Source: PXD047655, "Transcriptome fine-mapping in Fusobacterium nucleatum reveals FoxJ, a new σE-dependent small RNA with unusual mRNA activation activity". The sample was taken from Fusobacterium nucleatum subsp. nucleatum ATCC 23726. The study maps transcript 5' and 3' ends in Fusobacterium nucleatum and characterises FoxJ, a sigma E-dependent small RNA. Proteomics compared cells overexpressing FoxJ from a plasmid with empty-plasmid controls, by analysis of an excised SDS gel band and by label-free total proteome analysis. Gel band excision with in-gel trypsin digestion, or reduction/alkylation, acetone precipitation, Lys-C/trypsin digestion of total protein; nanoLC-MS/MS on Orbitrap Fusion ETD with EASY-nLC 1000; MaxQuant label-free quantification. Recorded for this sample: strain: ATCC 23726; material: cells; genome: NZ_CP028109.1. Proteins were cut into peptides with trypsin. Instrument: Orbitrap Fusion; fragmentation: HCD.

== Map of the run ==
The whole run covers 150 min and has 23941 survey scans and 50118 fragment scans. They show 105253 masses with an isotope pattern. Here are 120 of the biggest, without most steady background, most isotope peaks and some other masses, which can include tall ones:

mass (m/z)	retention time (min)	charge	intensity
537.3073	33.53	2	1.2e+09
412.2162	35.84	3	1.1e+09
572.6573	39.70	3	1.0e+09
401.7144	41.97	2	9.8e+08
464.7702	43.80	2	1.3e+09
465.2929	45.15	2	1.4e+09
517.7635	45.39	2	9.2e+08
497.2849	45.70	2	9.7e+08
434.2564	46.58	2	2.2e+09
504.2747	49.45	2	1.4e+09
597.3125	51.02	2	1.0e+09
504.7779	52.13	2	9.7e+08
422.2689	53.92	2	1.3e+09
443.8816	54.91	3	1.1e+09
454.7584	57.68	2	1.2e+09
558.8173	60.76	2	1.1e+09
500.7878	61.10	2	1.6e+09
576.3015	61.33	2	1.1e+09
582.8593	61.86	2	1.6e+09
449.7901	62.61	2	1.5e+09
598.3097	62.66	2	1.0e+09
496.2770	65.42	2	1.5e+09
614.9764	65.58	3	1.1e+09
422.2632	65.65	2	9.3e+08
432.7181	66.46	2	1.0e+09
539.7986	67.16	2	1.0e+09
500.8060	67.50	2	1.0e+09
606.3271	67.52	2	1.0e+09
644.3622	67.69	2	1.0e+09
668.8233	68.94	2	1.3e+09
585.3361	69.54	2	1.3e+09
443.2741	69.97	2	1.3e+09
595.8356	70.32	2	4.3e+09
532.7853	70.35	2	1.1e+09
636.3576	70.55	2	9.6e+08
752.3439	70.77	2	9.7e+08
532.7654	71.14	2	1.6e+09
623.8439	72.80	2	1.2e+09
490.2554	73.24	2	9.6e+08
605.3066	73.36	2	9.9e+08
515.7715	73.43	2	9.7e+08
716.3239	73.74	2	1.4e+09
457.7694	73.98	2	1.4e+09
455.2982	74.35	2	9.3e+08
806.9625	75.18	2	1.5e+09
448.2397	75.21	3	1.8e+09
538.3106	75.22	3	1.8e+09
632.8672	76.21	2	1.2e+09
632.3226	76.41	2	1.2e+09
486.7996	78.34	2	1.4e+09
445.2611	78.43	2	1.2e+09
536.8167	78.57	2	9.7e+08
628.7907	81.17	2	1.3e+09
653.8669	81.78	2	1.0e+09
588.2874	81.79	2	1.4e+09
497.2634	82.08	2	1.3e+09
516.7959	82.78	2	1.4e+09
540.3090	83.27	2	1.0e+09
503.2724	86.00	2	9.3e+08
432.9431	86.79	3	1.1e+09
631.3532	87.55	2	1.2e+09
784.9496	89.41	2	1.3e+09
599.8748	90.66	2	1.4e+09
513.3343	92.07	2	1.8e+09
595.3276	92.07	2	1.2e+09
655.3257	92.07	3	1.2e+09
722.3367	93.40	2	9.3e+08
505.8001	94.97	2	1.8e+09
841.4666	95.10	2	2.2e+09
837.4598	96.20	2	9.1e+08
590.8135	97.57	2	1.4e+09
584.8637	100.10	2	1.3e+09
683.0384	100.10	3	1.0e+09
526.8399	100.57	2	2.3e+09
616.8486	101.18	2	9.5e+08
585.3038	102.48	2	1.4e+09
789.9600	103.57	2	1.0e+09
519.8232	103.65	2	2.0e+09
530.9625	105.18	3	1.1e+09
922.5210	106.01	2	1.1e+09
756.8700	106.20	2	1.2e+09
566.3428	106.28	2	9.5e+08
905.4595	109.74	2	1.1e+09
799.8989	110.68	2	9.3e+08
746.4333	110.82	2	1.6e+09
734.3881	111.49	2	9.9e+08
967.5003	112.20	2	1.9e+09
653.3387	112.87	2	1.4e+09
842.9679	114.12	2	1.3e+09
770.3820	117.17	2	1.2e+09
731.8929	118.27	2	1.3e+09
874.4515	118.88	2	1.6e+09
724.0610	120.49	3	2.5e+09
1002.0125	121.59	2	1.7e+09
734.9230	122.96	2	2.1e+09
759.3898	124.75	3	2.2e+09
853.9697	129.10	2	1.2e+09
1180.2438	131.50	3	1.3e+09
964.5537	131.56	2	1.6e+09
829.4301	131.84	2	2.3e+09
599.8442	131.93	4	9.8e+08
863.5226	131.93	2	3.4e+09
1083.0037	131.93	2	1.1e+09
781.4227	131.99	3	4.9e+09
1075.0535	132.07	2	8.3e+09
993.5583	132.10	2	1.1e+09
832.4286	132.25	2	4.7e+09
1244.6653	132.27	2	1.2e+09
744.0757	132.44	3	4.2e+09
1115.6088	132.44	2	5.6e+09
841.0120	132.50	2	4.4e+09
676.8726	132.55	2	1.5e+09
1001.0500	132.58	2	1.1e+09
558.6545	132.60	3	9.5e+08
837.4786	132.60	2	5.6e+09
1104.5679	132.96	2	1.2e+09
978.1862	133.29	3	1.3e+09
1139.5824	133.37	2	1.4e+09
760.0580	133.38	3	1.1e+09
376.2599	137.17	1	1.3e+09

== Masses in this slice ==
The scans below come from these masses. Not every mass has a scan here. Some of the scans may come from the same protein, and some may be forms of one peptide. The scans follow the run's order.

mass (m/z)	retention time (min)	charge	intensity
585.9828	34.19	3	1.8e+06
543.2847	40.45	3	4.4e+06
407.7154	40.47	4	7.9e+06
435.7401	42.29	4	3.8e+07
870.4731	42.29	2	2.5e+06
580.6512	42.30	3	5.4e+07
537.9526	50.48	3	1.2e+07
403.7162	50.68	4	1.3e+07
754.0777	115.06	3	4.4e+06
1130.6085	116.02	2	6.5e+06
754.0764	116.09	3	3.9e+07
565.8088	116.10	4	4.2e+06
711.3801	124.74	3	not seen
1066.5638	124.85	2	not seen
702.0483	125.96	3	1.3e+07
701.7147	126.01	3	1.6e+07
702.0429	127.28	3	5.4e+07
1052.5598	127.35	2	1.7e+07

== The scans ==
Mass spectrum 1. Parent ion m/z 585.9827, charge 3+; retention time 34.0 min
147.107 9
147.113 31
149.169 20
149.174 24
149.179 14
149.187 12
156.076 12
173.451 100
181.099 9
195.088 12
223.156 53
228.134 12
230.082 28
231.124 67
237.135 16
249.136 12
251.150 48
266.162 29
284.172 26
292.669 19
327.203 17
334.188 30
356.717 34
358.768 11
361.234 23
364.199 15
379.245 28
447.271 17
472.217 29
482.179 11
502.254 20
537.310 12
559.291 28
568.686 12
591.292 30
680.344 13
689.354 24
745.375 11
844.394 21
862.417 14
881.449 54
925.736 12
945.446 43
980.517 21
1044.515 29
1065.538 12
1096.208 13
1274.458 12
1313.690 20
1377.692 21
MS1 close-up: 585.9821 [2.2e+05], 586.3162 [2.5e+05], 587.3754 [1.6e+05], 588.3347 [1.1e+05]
Annotated peaks:
147.113  y1
284.172  y2
844.394  y7
945.446  y8
1044.515  y9
591.292  y10^2
1377.692  y12
689.354  y12^2
266.162  b2
379.245  b3
356.717  b6^2
881.449  y8-CH4SO
980.517  y9-CH4SO
559.291  y10-CH4SO^2
1313.690  y12-CH4SO
680.344  y12-H2O^2
249.136  b2-NH3
361.234  b3-H2O
334.188  internal PVH
447.271  internal HIPV
ID: KHIPVHVTEQM[Oxidation]VGHK
Conf.: high

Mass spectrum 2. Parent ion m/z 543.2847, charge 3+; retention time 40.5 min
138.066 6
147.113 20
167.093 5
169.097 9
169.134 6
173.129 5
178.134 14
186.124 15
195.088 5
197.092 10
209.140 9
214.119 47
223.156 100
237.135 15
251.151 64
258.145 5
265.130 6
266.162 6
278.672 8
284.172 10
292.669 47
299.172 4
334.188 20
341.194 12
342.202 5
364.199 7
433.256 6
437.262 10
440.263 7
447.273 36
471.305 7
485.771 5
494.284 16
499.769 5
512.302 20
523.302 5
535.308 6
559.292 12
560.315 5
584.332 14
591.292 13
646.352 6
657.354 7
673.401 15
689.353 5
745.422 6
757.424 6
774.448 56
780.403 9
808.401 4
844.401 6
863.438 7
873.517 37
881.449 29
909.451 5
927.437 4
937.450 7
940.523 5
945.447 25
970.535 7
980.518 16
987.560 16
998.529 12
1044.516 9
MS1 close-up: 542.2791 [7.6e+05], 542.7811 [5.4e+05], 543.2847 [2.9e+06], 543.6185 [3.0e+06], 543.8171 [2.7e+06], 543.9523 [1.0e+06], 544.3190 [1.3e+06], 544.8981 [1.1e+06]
Compared with scan 1, the neutral mass is about 128.09 Da lighter. Recurring here: that scan's y1, y2, y7, y8, y9, y10^2 and y12^2. Shifted by that mass, divided by the ion's charge: scan 1's b3 to 251.151 (b2 here), b6^2 to 292.669 (b5^2 here).
Annotated peaks:
147.113  y1
284.172  y2
341.194  y3
440.263  y4
844.401  y7
945.447  y8
1044.516  y9
591.292  y10^2
689.353  y12^2
251.151  b2
447.273  b4
584.332  b5
292.669  b5^2
342.202  b6^2
266.162  y2-H2O
523.302  y5-CH4SO
780.403  y7-CH4SO
881.449  y8-CH4SO
927.437  y8-H2O
980.518  y9-CH4SO
559.292  y10-CH4SO^2
657.354  y12-CH4SO^2
223.156  a2
167.093  internal GH-CO
195.088  internal GH
209.140  internal VH-CO
237.135  internal VH
334.188  internal PVH
433.256  internal PVHV
ID: HIPVHVTEQM[Oxidation]VGHK
Conf.: high
Probably co-isolated: VNVTLRQEK, charge 2, m/z 543.82; its peaks: b2 214.119, y4 560.315, y5 673.401, y6 774.448, y7 873.517, b8 940.523, y8 987.560

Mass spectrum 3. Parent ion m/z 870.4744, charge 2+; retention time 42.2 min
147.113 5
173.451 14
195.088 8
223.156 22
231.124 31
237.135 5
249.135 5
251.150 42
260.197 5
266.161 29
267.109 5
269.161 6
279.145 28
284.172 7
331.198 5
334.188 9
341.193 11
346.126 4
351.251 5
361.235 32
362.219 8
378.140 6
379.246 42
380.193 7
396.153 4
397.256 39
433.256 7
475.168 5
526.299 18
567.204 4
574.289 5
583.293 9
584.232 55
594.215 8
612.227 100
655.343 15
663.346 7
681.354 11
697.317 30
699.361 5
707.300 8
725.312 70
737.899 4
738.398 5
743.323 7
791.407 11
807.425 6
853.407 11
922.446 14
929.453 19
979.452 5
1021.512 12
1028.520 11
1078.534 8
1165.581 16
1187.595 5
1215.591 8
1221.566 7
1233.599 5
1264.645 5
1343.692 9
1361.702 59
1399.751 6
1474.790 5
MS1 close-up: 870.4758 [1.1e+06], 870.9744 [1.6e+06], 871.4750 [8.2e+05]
Compared with scan 1, this peptide measures about 15.99 Da lighter. The peaks in common include scan 1's b2, b3, y1 and y2. Moved by the same mass, divided by the ion's charge: scan 1's y8 to 929.453, y9 to 1028.520, y10^2 to 583.293, y12 to 1361.702, y12^2 to 681.354.
Annotated peaks:
147.113  y1
284.172  y2
341.193  y3
699.361  y6
929.453  y8
1028.520  y9
1165.581  y10
583.293  y10^2
1264.645  y11
1361.702  y12
681.354  y12^2
1474.790  y13
737.899  y13^2
266.161  b2
379.246  b3
1399.751  b12
574.289  y10-H2O^2
1343.692  y12-H2O
249.135  b2-NH3
361.235  b3-H2O
362.219  b3-NH3
351.251  a3
334.188  internal PVH
433.256  internal PVHV
663.346  internal PVHVTE
738.398  y13^2 iso1
ID: KHIPVHVTEQMVGHK
Conf.: high

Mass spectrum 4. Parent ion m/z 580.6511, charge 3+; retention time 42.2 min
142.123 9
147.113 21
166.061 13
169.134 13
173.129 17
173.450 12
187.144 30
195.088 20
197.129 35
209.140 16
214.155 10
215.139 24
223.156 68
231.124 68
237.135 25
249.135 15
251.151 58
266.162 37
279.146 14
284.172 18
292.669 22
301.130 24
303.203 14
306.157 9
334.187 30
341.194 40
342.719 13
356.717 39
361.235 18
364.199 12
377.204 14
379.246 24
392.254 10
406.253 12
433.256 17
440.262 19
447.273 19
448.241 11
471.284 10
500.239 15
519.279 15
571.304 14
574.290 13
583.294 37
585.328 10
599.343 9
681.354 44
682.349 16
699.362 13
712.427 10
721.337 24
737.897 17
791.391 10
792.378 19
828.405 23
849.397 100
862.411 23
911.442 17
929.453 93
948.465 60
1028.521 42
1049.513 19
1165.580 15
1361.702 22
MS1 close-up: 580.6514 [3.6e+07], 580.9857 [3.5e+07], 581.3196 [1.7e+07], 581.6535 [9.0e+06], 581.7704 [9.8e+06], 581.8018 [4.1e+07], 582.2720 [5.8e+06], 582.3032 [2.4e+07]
Same neutral mass as scan 3, in a different charge state and at about the same time. Shared peaks include that scan's y6, y8, y9, y10, y10^2, y12, y12^2 and y13^2.
Annotated peaks:
147.113  y1
284.172  y2
341.194  y3
440.262  y4
571.304  y5
699.362  y6
828.405  y7
929.453  y8
1028.521  y9
1165.580  y10
583.294  y10^2
1361.702  y12
681.354  y12^2
737.897  y13^2
266.162  b2
379.246  b3
712.427  b6
356.717  b6^2
406.253  b7^2
585.328  b10^2
911.442  y8-H2O
574.290  y10-H2O^2
249.135  b2-NH3
361.235  b3-H2O
334.187  internal PVH
433.256  internal PVHV
447.273  internal HIPV
ID: KHIPVHVTEQMVGHK
Conf.: high

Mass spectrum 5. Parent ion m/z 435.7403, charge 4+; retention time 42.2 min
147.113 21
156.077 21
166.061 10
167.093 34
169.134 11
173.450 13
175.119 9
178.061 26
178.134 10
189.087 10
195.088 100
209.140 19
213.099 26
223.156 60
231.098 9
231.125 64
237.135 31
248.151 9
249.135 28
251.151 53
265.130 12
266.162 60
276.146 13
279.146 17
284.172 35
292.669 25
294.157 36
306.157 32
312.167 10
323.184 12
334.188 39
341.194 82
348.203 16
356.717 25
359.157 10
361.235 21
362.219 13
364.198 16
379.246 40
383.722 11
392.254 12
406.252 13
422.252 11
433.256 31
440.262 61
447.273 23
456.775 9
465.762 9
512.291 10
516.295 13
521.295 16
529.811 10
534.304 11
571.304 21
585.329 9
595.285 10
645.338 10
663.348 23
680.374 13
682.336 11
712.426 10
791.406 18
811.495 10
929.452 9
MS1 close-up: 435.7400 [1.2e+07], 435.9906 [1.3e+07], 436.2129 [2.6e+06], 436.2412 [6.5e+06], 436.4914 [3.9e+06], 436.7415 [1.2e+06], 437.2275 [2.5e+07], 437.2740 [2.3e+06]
Same neutral mass as scan 4, at another charge and at about the same time. The peaks in common include scan 4's b7^2, b10^2, y1, y2, y3, y4, y5 and y8.
Annotated peaks:
147.113  y1
284.172  y2
341.194  y3
440.262  y4
571.304  y5
929.452  y8
266.162  b2
379.246  b3
712.426  b6
356.717  b6^2
811.495  b7
406.252  b7^2
456.775  b8^2
521.295  b9^2
585.329  b10^2
323.184  y3-H2O
422.252  y4-H2O
682.336  y6-NH3
248.151  b2-H2O
249.135  b2-NH3
361.235  b3-H2O
362.219  b3-NH3
348.203  b6-NH3^2
512.291  b9-H2O^2
294.157  internal VGH
334.188  internal PVH
359.157  internal TEQ
433.256  internal PVHV
447.273  internal HIPV
534.304  internal PVHVT
663.348  internal PVHVTE
ID: KHIPVHVTEQMVGHK
Conf.: high

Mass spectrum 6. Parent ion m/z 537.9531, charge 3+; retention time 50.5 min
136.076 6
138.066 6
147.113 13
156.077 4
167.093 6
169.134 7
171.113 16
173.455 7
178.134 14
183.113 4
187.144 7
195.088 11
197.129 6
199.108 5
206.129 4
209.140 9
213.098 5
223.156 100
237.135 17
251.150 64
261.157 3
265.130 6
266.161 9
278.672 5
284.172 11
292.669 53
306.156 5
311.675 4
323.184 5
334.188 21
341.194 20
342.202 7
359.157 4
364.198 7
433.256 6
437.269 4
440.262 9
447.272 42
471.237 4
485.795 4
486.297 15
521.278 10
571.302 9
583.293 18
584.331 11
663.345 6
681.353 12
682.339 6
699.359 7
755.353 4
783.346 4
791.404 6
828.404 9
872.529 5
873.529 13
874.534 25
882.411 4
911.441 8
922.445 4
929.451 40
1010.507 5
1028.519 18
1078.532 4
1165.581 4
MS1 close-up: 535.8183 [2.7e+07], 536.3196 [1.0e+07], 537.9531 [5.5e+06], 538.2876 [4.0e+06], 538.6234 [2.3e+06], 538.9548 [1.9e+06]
Relative to scan 2, this peptide measures about 15.99 Da lighter. The peaks in common include that scan's b4, b5, b5^2, b6^2, y1, y2, y3 and y4. Moved by the same mass, divided by the ion's charge: that scan's y7 to 828.404, y8 to 929.451, y9 to 1028.519, y10^2 to 583.293, y12^2 to 681.353.
Annotated peaks:
147.113  y1
284.172  y2
341.194  y3
440.262  y4
571.302  y5
699.359  y6
828.404  y7
929.451  y8
1028.519  y9
1165.581  y10
583.293  y10^2
681.353  y12^2
251.150  b2
447.272  b4
584.331  b5
292.669  b5^2
342.202  b6^2
521.278  b9^2
266.161  y2-H2O
323.184  y3-H2O
682.339  y6-NH3
911.441  y8-H2O
1010.507  y9-H2O
223.156  a2
167.093  internal GH-CO
169.134  internal PV-CO
195.088  internal GH
197.129  internal PV
209.140  internal VH-CO
237.135  internal VH
334.188  internal PVH
359.157  internal TEQ
433.256  internal PVHV
663.345  internal PVHVTE
ID: HIPVHVTEQMVGHK
Conf.: high

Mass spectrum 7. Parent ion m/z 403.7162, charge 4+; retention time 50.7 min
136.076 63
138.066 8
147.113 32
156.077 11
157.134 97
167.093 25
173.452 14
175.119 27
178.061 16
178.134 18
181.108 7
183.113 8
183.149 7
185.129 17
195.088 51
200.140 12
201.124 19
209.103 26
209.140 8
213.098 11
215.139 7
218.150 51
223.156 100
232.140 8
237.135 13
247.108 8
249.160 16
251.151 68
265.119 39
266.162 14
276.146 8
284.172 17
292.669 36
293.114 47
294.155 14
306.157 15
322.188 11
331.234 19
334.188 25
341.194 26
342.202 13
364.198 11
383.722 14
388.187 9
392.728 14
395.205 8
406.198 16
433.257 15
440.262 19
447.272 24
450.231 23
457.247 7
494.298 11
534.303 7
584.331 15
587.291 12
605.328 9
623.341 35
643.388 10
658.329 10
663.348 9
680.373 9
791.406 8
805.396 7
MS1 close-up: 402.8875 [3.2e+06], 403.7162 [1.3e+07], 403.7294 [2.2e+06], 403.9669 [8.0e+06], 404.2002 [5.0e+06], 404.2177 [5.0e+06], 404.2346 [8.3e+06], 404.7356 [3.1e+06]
Same neutral mass as scan 6, in a different charge state and at about the same time. Recurring here: scan 6's b4, b5, b5^2, b6^2, y1, y2, y3 and y4.
Annotated peaks:
147.113  y1
284.172  y2
341.194  y3
440.262  y4
251.151  b2
447.272  b4
584.331  b5
292.669  b5^2
342.202  b6^2
392.728  b7^2
457.247  b8^2
266.162  y2-H2O
383.722  b7-H2O^2
223.156  a2
294.155  internal VGH
334.188  internal PVH
433.257  internal PVHV
534.303  internal PVHVT
663.348  internal PVHVTE
ID: HIPVHVTEQMVGHK
Conf.: high

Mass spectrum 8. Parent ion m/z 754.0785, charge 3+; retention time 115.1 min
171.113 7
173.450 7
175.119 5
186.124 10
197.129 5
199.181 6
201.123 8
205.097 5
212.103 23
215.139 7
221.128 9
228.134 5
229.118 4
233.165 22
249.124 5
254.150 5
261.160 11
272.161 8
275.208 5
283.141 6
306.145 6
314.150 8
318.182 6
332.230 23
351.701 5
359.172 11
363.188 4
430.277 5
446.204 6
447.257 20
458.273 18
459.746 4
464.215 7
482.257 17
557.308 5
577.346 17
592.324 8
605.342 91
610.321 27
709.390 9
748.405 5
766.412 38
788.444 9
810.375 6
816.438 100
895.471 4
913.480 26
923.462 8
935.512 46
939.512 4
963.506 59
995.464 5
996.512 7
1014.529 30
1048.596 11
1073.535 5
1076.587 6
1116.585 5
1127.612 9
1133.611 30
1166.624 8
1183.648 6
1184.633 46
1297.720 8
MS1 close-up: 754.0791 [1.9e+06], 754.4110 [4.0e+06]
Annotated peaks:
275.208  y2
332.230  y3
447.257  y4
610.321  y5
709.390  y6
766.412  y7
913.480  y8
1014.529  y9
1127.612  y10
1184.633  y11
1297.720  y12
458.273  b4
605.342  b5
351.701  b6^2
816.438  b7
963.506  b8
482.257  b8^2
1076.587  b9
1133.611  b10
996.512  y9-H2O
1166.624  y11-H2O
221.128  b4-NH3^2
1116.585  b10-NH3
430.277  a4
577.346  a5
788.444  a7
935.512  a8
1048.596  a9
748.405  p-NH3^3
171.113  internal IG
186.124  internal GK
197.129  internal TI-H2O
205.097  internal FG
212.103  internal PN
215.139  internal TI
233.165  internal IF-CO
249.124  internal TF
254.150  internal GLT-H2O
261.160  internal IF
272.161  internal GLT
306.145  internal TFG
318.182  internal FIG
359.172  internal FPN
464.215  internal YN[Deamidated]GK
ID: RSTIFPNFIGLTFGVYN[Deamidated]GKK
Conf.: high

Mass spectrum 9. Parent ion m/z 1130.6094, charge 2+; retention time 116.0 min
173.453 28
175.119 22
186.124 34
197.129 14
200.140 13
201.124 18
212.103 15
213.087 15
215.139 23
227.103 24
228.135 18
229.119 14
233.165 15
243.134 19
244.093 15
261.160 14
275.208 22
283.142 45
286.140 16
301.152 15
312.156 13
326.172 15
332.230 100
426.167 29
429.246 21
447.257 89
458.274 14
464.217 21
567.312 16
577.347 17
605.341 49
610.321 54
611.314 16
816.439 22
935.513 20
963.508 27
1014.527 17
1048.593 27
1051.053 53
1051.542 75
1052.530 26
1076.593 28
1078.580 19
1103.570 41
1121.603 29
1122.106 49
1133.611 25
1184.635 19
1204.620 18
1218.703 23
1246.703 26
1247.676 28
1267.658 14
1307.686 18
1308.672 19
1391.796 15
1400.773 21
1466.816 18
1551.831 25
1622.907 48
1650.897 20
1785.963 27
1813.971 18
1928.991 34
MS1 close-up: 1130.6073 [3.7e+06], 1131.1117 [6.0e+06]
Same neutral mass as scan 8, at another charge. Recurring here: that scan's b9, b10, y2, y3, y4, y5, y9 and y11.
Annotated peaks:
275.208  y2
332.230  y3
447.257  y4
610.321  y5
1014.527  y9
1184.635  y11
458.274  b4
605.341  b5
816.439  b7
963.508  b8
1076.593  b9
1133.611  b10
567.312  b10^2
1246.703  b11
1551.831  b14
1650.897  b15
1813.971  b16
1928.991  b17
429.246  y4-H2O
577.347  a5
935.513  a8
1048.593  a9
1218.703  a11
1622.907  a15
1785.963  a16
1121.603  p-H2O^2
1122.106  p-NH3^2
186.124  internal GK
197.129  internal TI-H2O
212.103  internal PN
215.139  internal TI
233.165  internal IF-CO
261.160  internal IF
301.152  internal N[Deamidated]GK
464.217  internal YN[Deamidated]GK
ID: RSTIFPNFIGLTFGVYN[Deamidated]GKK
Conf.: high

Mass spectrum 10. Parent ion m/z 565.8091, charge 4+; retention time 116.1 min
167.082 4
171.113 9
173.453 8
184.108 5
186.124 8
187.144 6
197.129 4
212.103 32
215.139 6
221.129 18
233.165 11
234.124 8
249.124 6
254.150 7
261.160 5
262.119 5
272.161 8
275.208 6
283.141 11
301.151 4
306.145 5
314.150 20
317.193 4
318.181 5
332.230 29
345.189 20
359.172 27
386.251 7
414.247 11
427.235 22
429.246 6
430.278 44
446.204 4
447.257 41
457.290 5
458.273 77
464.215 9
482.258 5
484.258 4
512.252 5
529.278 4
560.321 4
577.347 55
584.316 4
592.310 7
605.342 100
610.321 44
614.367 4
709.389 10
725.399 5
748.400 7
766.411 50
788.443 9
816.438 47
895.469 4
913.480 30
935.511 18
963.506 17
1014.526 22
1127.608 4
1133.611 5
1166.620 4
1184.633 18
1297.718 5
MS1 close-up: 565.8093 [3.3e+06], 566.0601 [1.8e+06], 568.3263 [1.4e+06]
Same neutral mass as scan 9, in a different charge state and at about the same time. Recurring here: scan 9's b8, b10, y2, y3, y4, y5, y9 and y11.
Annotated peaks:
275.208  y2
332.230  y3
447.257  y4
610.321  y5
709.389  y6
766.411  y7
913.480  y8
1014.526  y9
1127.608  y10
1184.633  y11
1297.718  y12
345.189  b3
458.273  b4
605.342  b5
816.438  b7
963.506  b8
482.258  b8^2
1133.611  b10
429.246  y4-H2O
1166.620  y11-H2O
221.129  b4-NH3^2
317.193  a3
430.278  a4
577.347  a5
788.443  a7
935.511  a8
171.113  internal IG
184.108  internal PN-CO
186.124  internal GK
187.144  internal TI-CO
197.129  internal TI-H2O
212.103  internal PN
215.139  internal TI
233.165  internal IF-CO
234.124  internal NF-CO
249.124  internal TF
254.150  internal GLT-H2O
261.160  internal IF
262.119  internal NF
272.161  internal GLT
301.151  internal N[Deamidated]GK
306.145  internal TFG
318.181  internal FIG
359.172  internal FPN
464.215  internal YN[Deamidated]GK
529.278  internal PNFIG
ID: RSTIFPNFIGLTFGVYN[Deamidated]GKK
Conf.: high

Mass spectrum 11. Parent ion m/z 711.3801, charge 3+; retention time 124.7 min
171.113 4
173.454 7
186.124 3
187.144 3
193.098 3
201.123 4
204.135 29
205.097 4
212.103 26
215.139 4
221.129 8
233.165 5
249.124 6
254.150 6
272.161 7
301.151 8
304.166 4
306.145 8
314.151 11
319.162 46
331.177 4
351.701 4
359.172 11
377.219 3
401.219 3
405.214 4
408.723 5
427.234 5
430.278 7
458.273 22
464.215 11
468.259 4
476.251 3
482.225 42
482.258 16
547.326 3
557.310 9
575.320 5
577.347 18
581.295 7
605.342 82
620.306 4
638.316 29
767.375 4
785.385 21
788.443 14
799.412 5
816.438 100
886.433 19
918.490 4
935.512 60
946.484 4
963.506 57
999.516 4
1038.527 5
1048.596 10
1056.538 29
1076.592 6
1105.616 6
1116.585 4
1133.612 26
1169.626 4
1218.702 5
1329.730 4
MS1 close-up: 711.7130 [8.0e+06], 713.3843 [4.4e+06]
Relative to scan 9, this peptide measures about 128.09 Da lighter. The peaks in common include that scan's b4, b5, b7, b8, b9 and b10. Moved by the same mass: that scan's y4 to 319.162 (y3 here), y5 to 482.225 (y4 here), y9 to 886.433 (y8 here), y11 to 1056.538 (y10 here).
Annotated peaks:
204.135  y2
319.162  y3
482.225  y4
581.295  y5
638.316  y6
785.385  y7
886.433  y8
999.516  y9
1056.538  y10
1169.626  y11
458.273  b4
605.342  b5
351.701  b6^2
816.438  b7
408.723  b7^2
963.506  b8
482.258  b8^2
1076.592  b9
1133.612  b10
186.124  y2-H2O
301.151  y3-H2O
464.215  y4-H2O
1038.527  y10-H2O
221.129  b4-NH3^2
799.412  b7-NH3
946.484  b8-NH3
1116.585  b10-NH3
1329.730  b12-H2O
430.278  a4
577.347  a5
788.443  a7
935.512  a8
1048.596  a9
1105.616  a10
171.113  internal IG
187.144  internal TI-CO
205.097  internal FG
212.103  internal PN
215.139  internal TI
249.124  internal TF
254.150  internal GLT-H2O
272.161  internal GLT
304.166  internal FGV
306.145  internal TFG
359.172  internal FPN
405.214  internal TFGV
ID: RSTIFPNFIGLTFGVYN[Deamidated]GK
Conf.: high

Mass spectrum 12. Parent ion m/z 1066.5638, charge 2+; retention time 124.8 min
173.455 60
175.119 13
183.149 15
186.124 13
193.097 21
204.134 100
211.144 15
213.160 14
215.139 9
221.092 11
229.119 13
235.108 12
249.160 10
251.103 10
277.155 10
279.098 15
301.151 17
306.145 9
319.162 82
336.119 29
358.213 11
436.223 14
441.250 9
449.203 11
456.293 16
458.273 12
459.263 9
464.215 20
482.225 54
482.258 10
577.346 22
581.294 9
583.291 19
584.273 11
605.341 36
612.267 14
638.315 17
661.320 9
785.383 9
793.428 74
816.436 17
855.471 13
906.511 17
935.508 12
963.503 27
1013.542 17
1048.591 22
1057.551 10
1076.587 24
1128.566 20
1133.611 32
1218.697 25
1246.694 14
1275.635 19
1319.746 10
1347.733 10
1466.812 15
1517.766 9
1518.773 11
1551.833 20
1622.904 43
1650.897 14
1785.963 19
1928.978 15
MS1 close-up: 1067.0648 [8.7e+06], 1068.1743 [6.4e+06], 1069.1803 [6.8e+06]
Same neutral mass as scan 11, in a different charge state and at about the same time. Recurring here: scan 11's b9, b10, y2, y3, y4, y5, y6 and y7.
Annotated peaks:
204.134  y2
319.162  y3
482.225  y4
581.294  y5
638.315  y6
785.383  y7
458.273  b4
605.341  b5
816.436  b7
963.503  b8
1076.587  b9
1133.611  b10
1246.694  b11
1347.733  b12
1551.833  b14
1650.897  b15
1928.978  b17
186.124  y2-H2O
301.151  y3-H2O
464.215  y4-H2O
441.250  b4-NH3
577.346  a5
935.508  a8
1048.591  a9
1218.697  a11
1319.746  a12
1622.904  a15
1057.551  p-H2O^2
306.145  internal TFG
336.119  internal YN[Deamidated]G
358.213  internal IFP
459.263  internal TIFP
ID: RSTIFPNFIGLTFGVYN[Deamidated]GK
Conf.: high

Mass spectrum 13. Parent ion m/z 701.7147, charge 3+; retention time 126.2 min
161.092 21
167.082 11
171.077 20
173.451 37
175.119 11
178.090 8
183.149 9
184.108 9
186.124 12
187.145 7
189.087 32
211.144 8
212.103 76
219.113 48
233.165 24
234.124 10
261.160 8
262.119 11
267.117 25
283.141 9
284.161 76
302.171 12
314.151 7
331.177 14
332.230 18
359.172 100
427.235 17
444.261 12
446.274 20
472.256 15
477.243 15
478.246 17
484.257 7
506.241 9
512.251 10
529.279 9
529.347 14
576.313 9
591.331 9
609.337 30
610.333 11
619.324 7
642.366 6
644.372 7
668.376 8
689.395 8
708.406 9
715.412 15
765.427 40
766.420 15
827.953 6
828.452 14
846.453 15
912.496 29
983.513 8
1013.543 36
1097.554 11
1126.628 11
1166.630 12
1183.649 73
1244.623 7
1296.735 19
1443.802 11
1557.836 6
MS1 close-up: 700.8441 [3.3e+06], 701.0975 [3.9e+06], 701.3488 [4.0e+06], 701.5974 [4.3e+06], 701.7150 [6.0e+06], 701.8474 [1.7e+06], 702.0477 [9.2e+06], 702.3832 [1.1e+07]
Annotated peaks:
332.230  y3
446.274  y4
609.337  y5
708.406  y6
765.427  y7
912.496  y8
1013.543  y9
1126.628  y10
1183.649  y11
1296.735  y12
1443.802  y13
1557.836  y14
827.953  y15^2
189.087  b2
302.171  b3
1166.630  y11-NH3
171.077  b2-H2O
284.161  b3-H2O
161.092  a2
184.108  internal PN-CO
186.124  internal GK
212.103  internal PN
233.165  internal IF-CO
234.124  internal NF-CO
261.160  internal IF
262.119  internal NF
359.172  internal FPN
472.256  internal IFPN
506.241  internal FPNF
529.279  internal PNFIG
642.366  internal PNFIGL
ID: STIFPNFIGLTFGVYNGKK
Conf.: high

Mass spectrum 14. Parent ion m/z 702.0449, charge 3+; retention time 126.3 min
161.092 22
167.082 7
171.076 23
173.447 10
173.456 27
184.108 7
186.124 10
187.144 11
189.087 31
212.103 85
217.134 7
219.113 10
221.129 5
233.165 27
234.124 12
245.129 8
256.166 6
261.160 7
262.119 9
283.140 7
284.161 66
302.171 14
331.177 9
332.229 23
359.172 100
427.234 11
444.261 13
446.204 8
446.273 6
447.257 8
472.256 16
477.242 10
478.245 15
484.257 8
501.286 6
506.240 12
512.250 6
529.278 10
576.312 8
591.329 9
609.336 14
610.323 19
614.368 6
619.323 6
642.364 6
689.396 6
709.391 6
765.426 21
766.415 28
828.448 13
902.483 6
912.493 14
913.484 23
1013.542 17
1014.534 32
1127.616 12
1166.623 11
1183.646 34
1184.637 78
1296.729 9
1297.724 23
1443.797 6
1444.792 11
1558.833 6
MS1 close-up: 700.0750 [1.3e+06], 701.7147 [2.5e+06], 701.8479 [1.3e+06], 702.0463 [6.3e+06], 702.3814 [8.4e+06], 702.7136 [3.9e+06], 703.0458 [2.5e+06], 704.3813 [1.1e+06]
Against scan 13, the neutral mass is about 0.99 Da heavier. The peaks in common include scan 13's b2, b3 and y3. Shifted by that mass: scan 13's y4 to 447.257, y5 to 610.323, y6 to 709.391, y7 to 766.415, y8 to 913.484.
Annotated peaks:
332.229  y3
447.257  y4
610.323  y5
709.391  y6
766.415  y7
913.484  y8
1014.534  y9
1127.616  y10
1184.637  y11
1297.724  y12
1444.792  y13
1558.833  y14
828.448  y15^2
189.087  b2
302.171  b3
1166.623  y11-H2O
171.076  b2-H2O
284.161  b3-H2O
902.483  b8-H2O
161.092  a2
184.108  internal PN-CO
186.124  internal GK
212.103  internal PN
217.134  internal FP-CO
233.165  internal IF-CO
234.124  internal NF-CO
245.129  internal FP
261.160  internal IF
262.119  internal NF
359.172  internal FPN
472.256  internal IFPN
506.240  internal FPNF
529.278  internal PNFIG
642.364  internal PNFIGL
ID: STIFPNFIGLTFGVYN[Deamidated]GKK
Conf.: fairly high

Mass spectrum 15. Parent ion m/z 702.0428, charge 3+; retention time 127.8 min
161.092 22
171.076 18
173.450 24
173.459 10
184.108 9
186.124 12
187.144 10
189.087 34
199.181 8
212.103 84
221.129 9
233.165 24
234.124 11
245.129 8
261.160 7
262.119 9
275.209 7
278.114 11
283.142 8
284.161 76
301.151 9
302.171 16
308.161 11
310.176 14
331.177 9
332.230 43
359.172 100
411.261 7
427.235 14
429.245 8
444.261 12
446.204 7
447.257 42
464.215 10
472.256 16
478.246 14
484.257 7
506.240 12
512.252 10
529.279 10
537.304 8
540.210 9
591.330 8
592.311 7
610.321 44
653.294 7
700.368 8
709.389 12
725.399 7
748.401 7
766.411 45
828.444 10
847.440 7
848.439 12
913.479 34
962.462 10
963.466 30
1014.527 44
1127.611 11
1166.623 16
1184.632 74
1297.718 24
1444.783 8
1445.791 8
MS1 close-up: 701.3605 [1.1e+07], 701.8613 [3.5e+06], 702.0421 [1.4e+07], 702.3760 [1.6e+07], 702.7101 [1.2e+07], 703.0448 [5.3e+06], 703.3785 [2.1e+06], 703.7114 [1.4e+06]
The same precursor as scan 14, but 2 min later. The peaks in common include that scan's y7, y8, y9, y10, y11, y12, y13 and y15^2.
Annotated peaks:
275.209  y2
332.230  y3
447.257  y4
610.321  y5
709.389  y6
766.411  y7
913.479  y8
1014.527  y9
1127.611  y10
1184.632  y11
1297.718  y12
1444.783  y13
828.444  y15^2
189.087  b2
302.171  b3
429.245  y4-H2O
1166.623  y11-H2O
171.076  b2-H2O
284.161  b3-H2O
161.092  a2
184.108  internal PN-CO
186.124  internal GK
212.103  internal PN
233.165  internal IF-CO
234.124  internal NF-CO
245.129  internal FP
261.160  internal IF
262.119  internal NF
301.151  internal N[Deamidated]GK
359.172  internal FPN
464.215  internal YN[Deamidated]GK
472.256  internal IFPN
506.240  internal FPNF
529.279  internal PNFIG
1445.791  y13 iso1
ID: STIFPNFIGLTFGVYN[Deamidated]GKK
Conf.: high

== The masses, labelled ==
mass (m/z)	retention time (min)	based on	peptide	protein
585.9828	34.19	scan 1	KHIPVHVTEQM[Oxidation]VGHK	rpsS
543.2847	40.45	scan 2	HIPVHVTEQM[Oxidation]VGHK	rpsS
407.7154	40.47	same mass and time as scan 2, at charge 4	HIPVHVTEQM[Oxidation]VGHK	rpsS
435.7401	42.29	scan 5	KHIPVHVTEQMVGHK	rpsS
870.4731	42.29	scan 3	KHIPVHVTEQMVGHK	rpsS
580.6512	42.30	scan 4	KHIPVHVTEQMVGHK	rpsS
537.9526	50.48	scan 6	HIPVHVTEQMVGHK	rpsS
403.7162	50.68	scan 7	HIPVHVTEQMVGHK	rpsS
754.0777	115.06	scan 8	RSTIFPNFIGLTFGVYN[Deamidated]GKK	rpsS
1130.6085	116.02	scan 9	RSTIFPNFIGLTFGVYN[Deamidated]GKK	rpsS
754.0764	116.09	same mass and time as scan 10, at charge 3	RSTIFPNFIGLTFGVYN[Deamidated]GKK	rpsS
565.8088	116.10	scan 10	RSTIFPNFIGLTFGVYN[Deamidated]GKK	rpsS
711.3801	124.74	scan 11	RSTIFPNFIGLTFGVYN[Deamidated]GK	rpsS
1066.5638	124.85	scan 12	RSTIFPNFIGLTFGVYN[Deamidated]GK	rpsS
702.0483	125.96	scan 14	STIFPNFIGLTFGVYN[Deamidated]GKK	rpsS
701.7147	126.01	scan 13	STIFPNFIGLTFGVYNGKK	rpsS
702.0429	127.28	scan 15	STIFPNFIGLTFGVYN[Deamidated]GKK	rpsS
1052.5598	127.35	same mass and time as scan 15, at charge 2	STIFPNFIGLTFGVYN[Deamidated]GKK	rpsS

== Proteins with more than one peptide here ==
- Scans 1, 2, 3, 4, 5, 6, 7, 8, 9, 10, 11, 12, 13, 14 and 15: 5 peptides of Small ribosomal subunit protein uS19 (rpsS, Q8RIF9). These scans cover residues 38-71 of its 91 residues.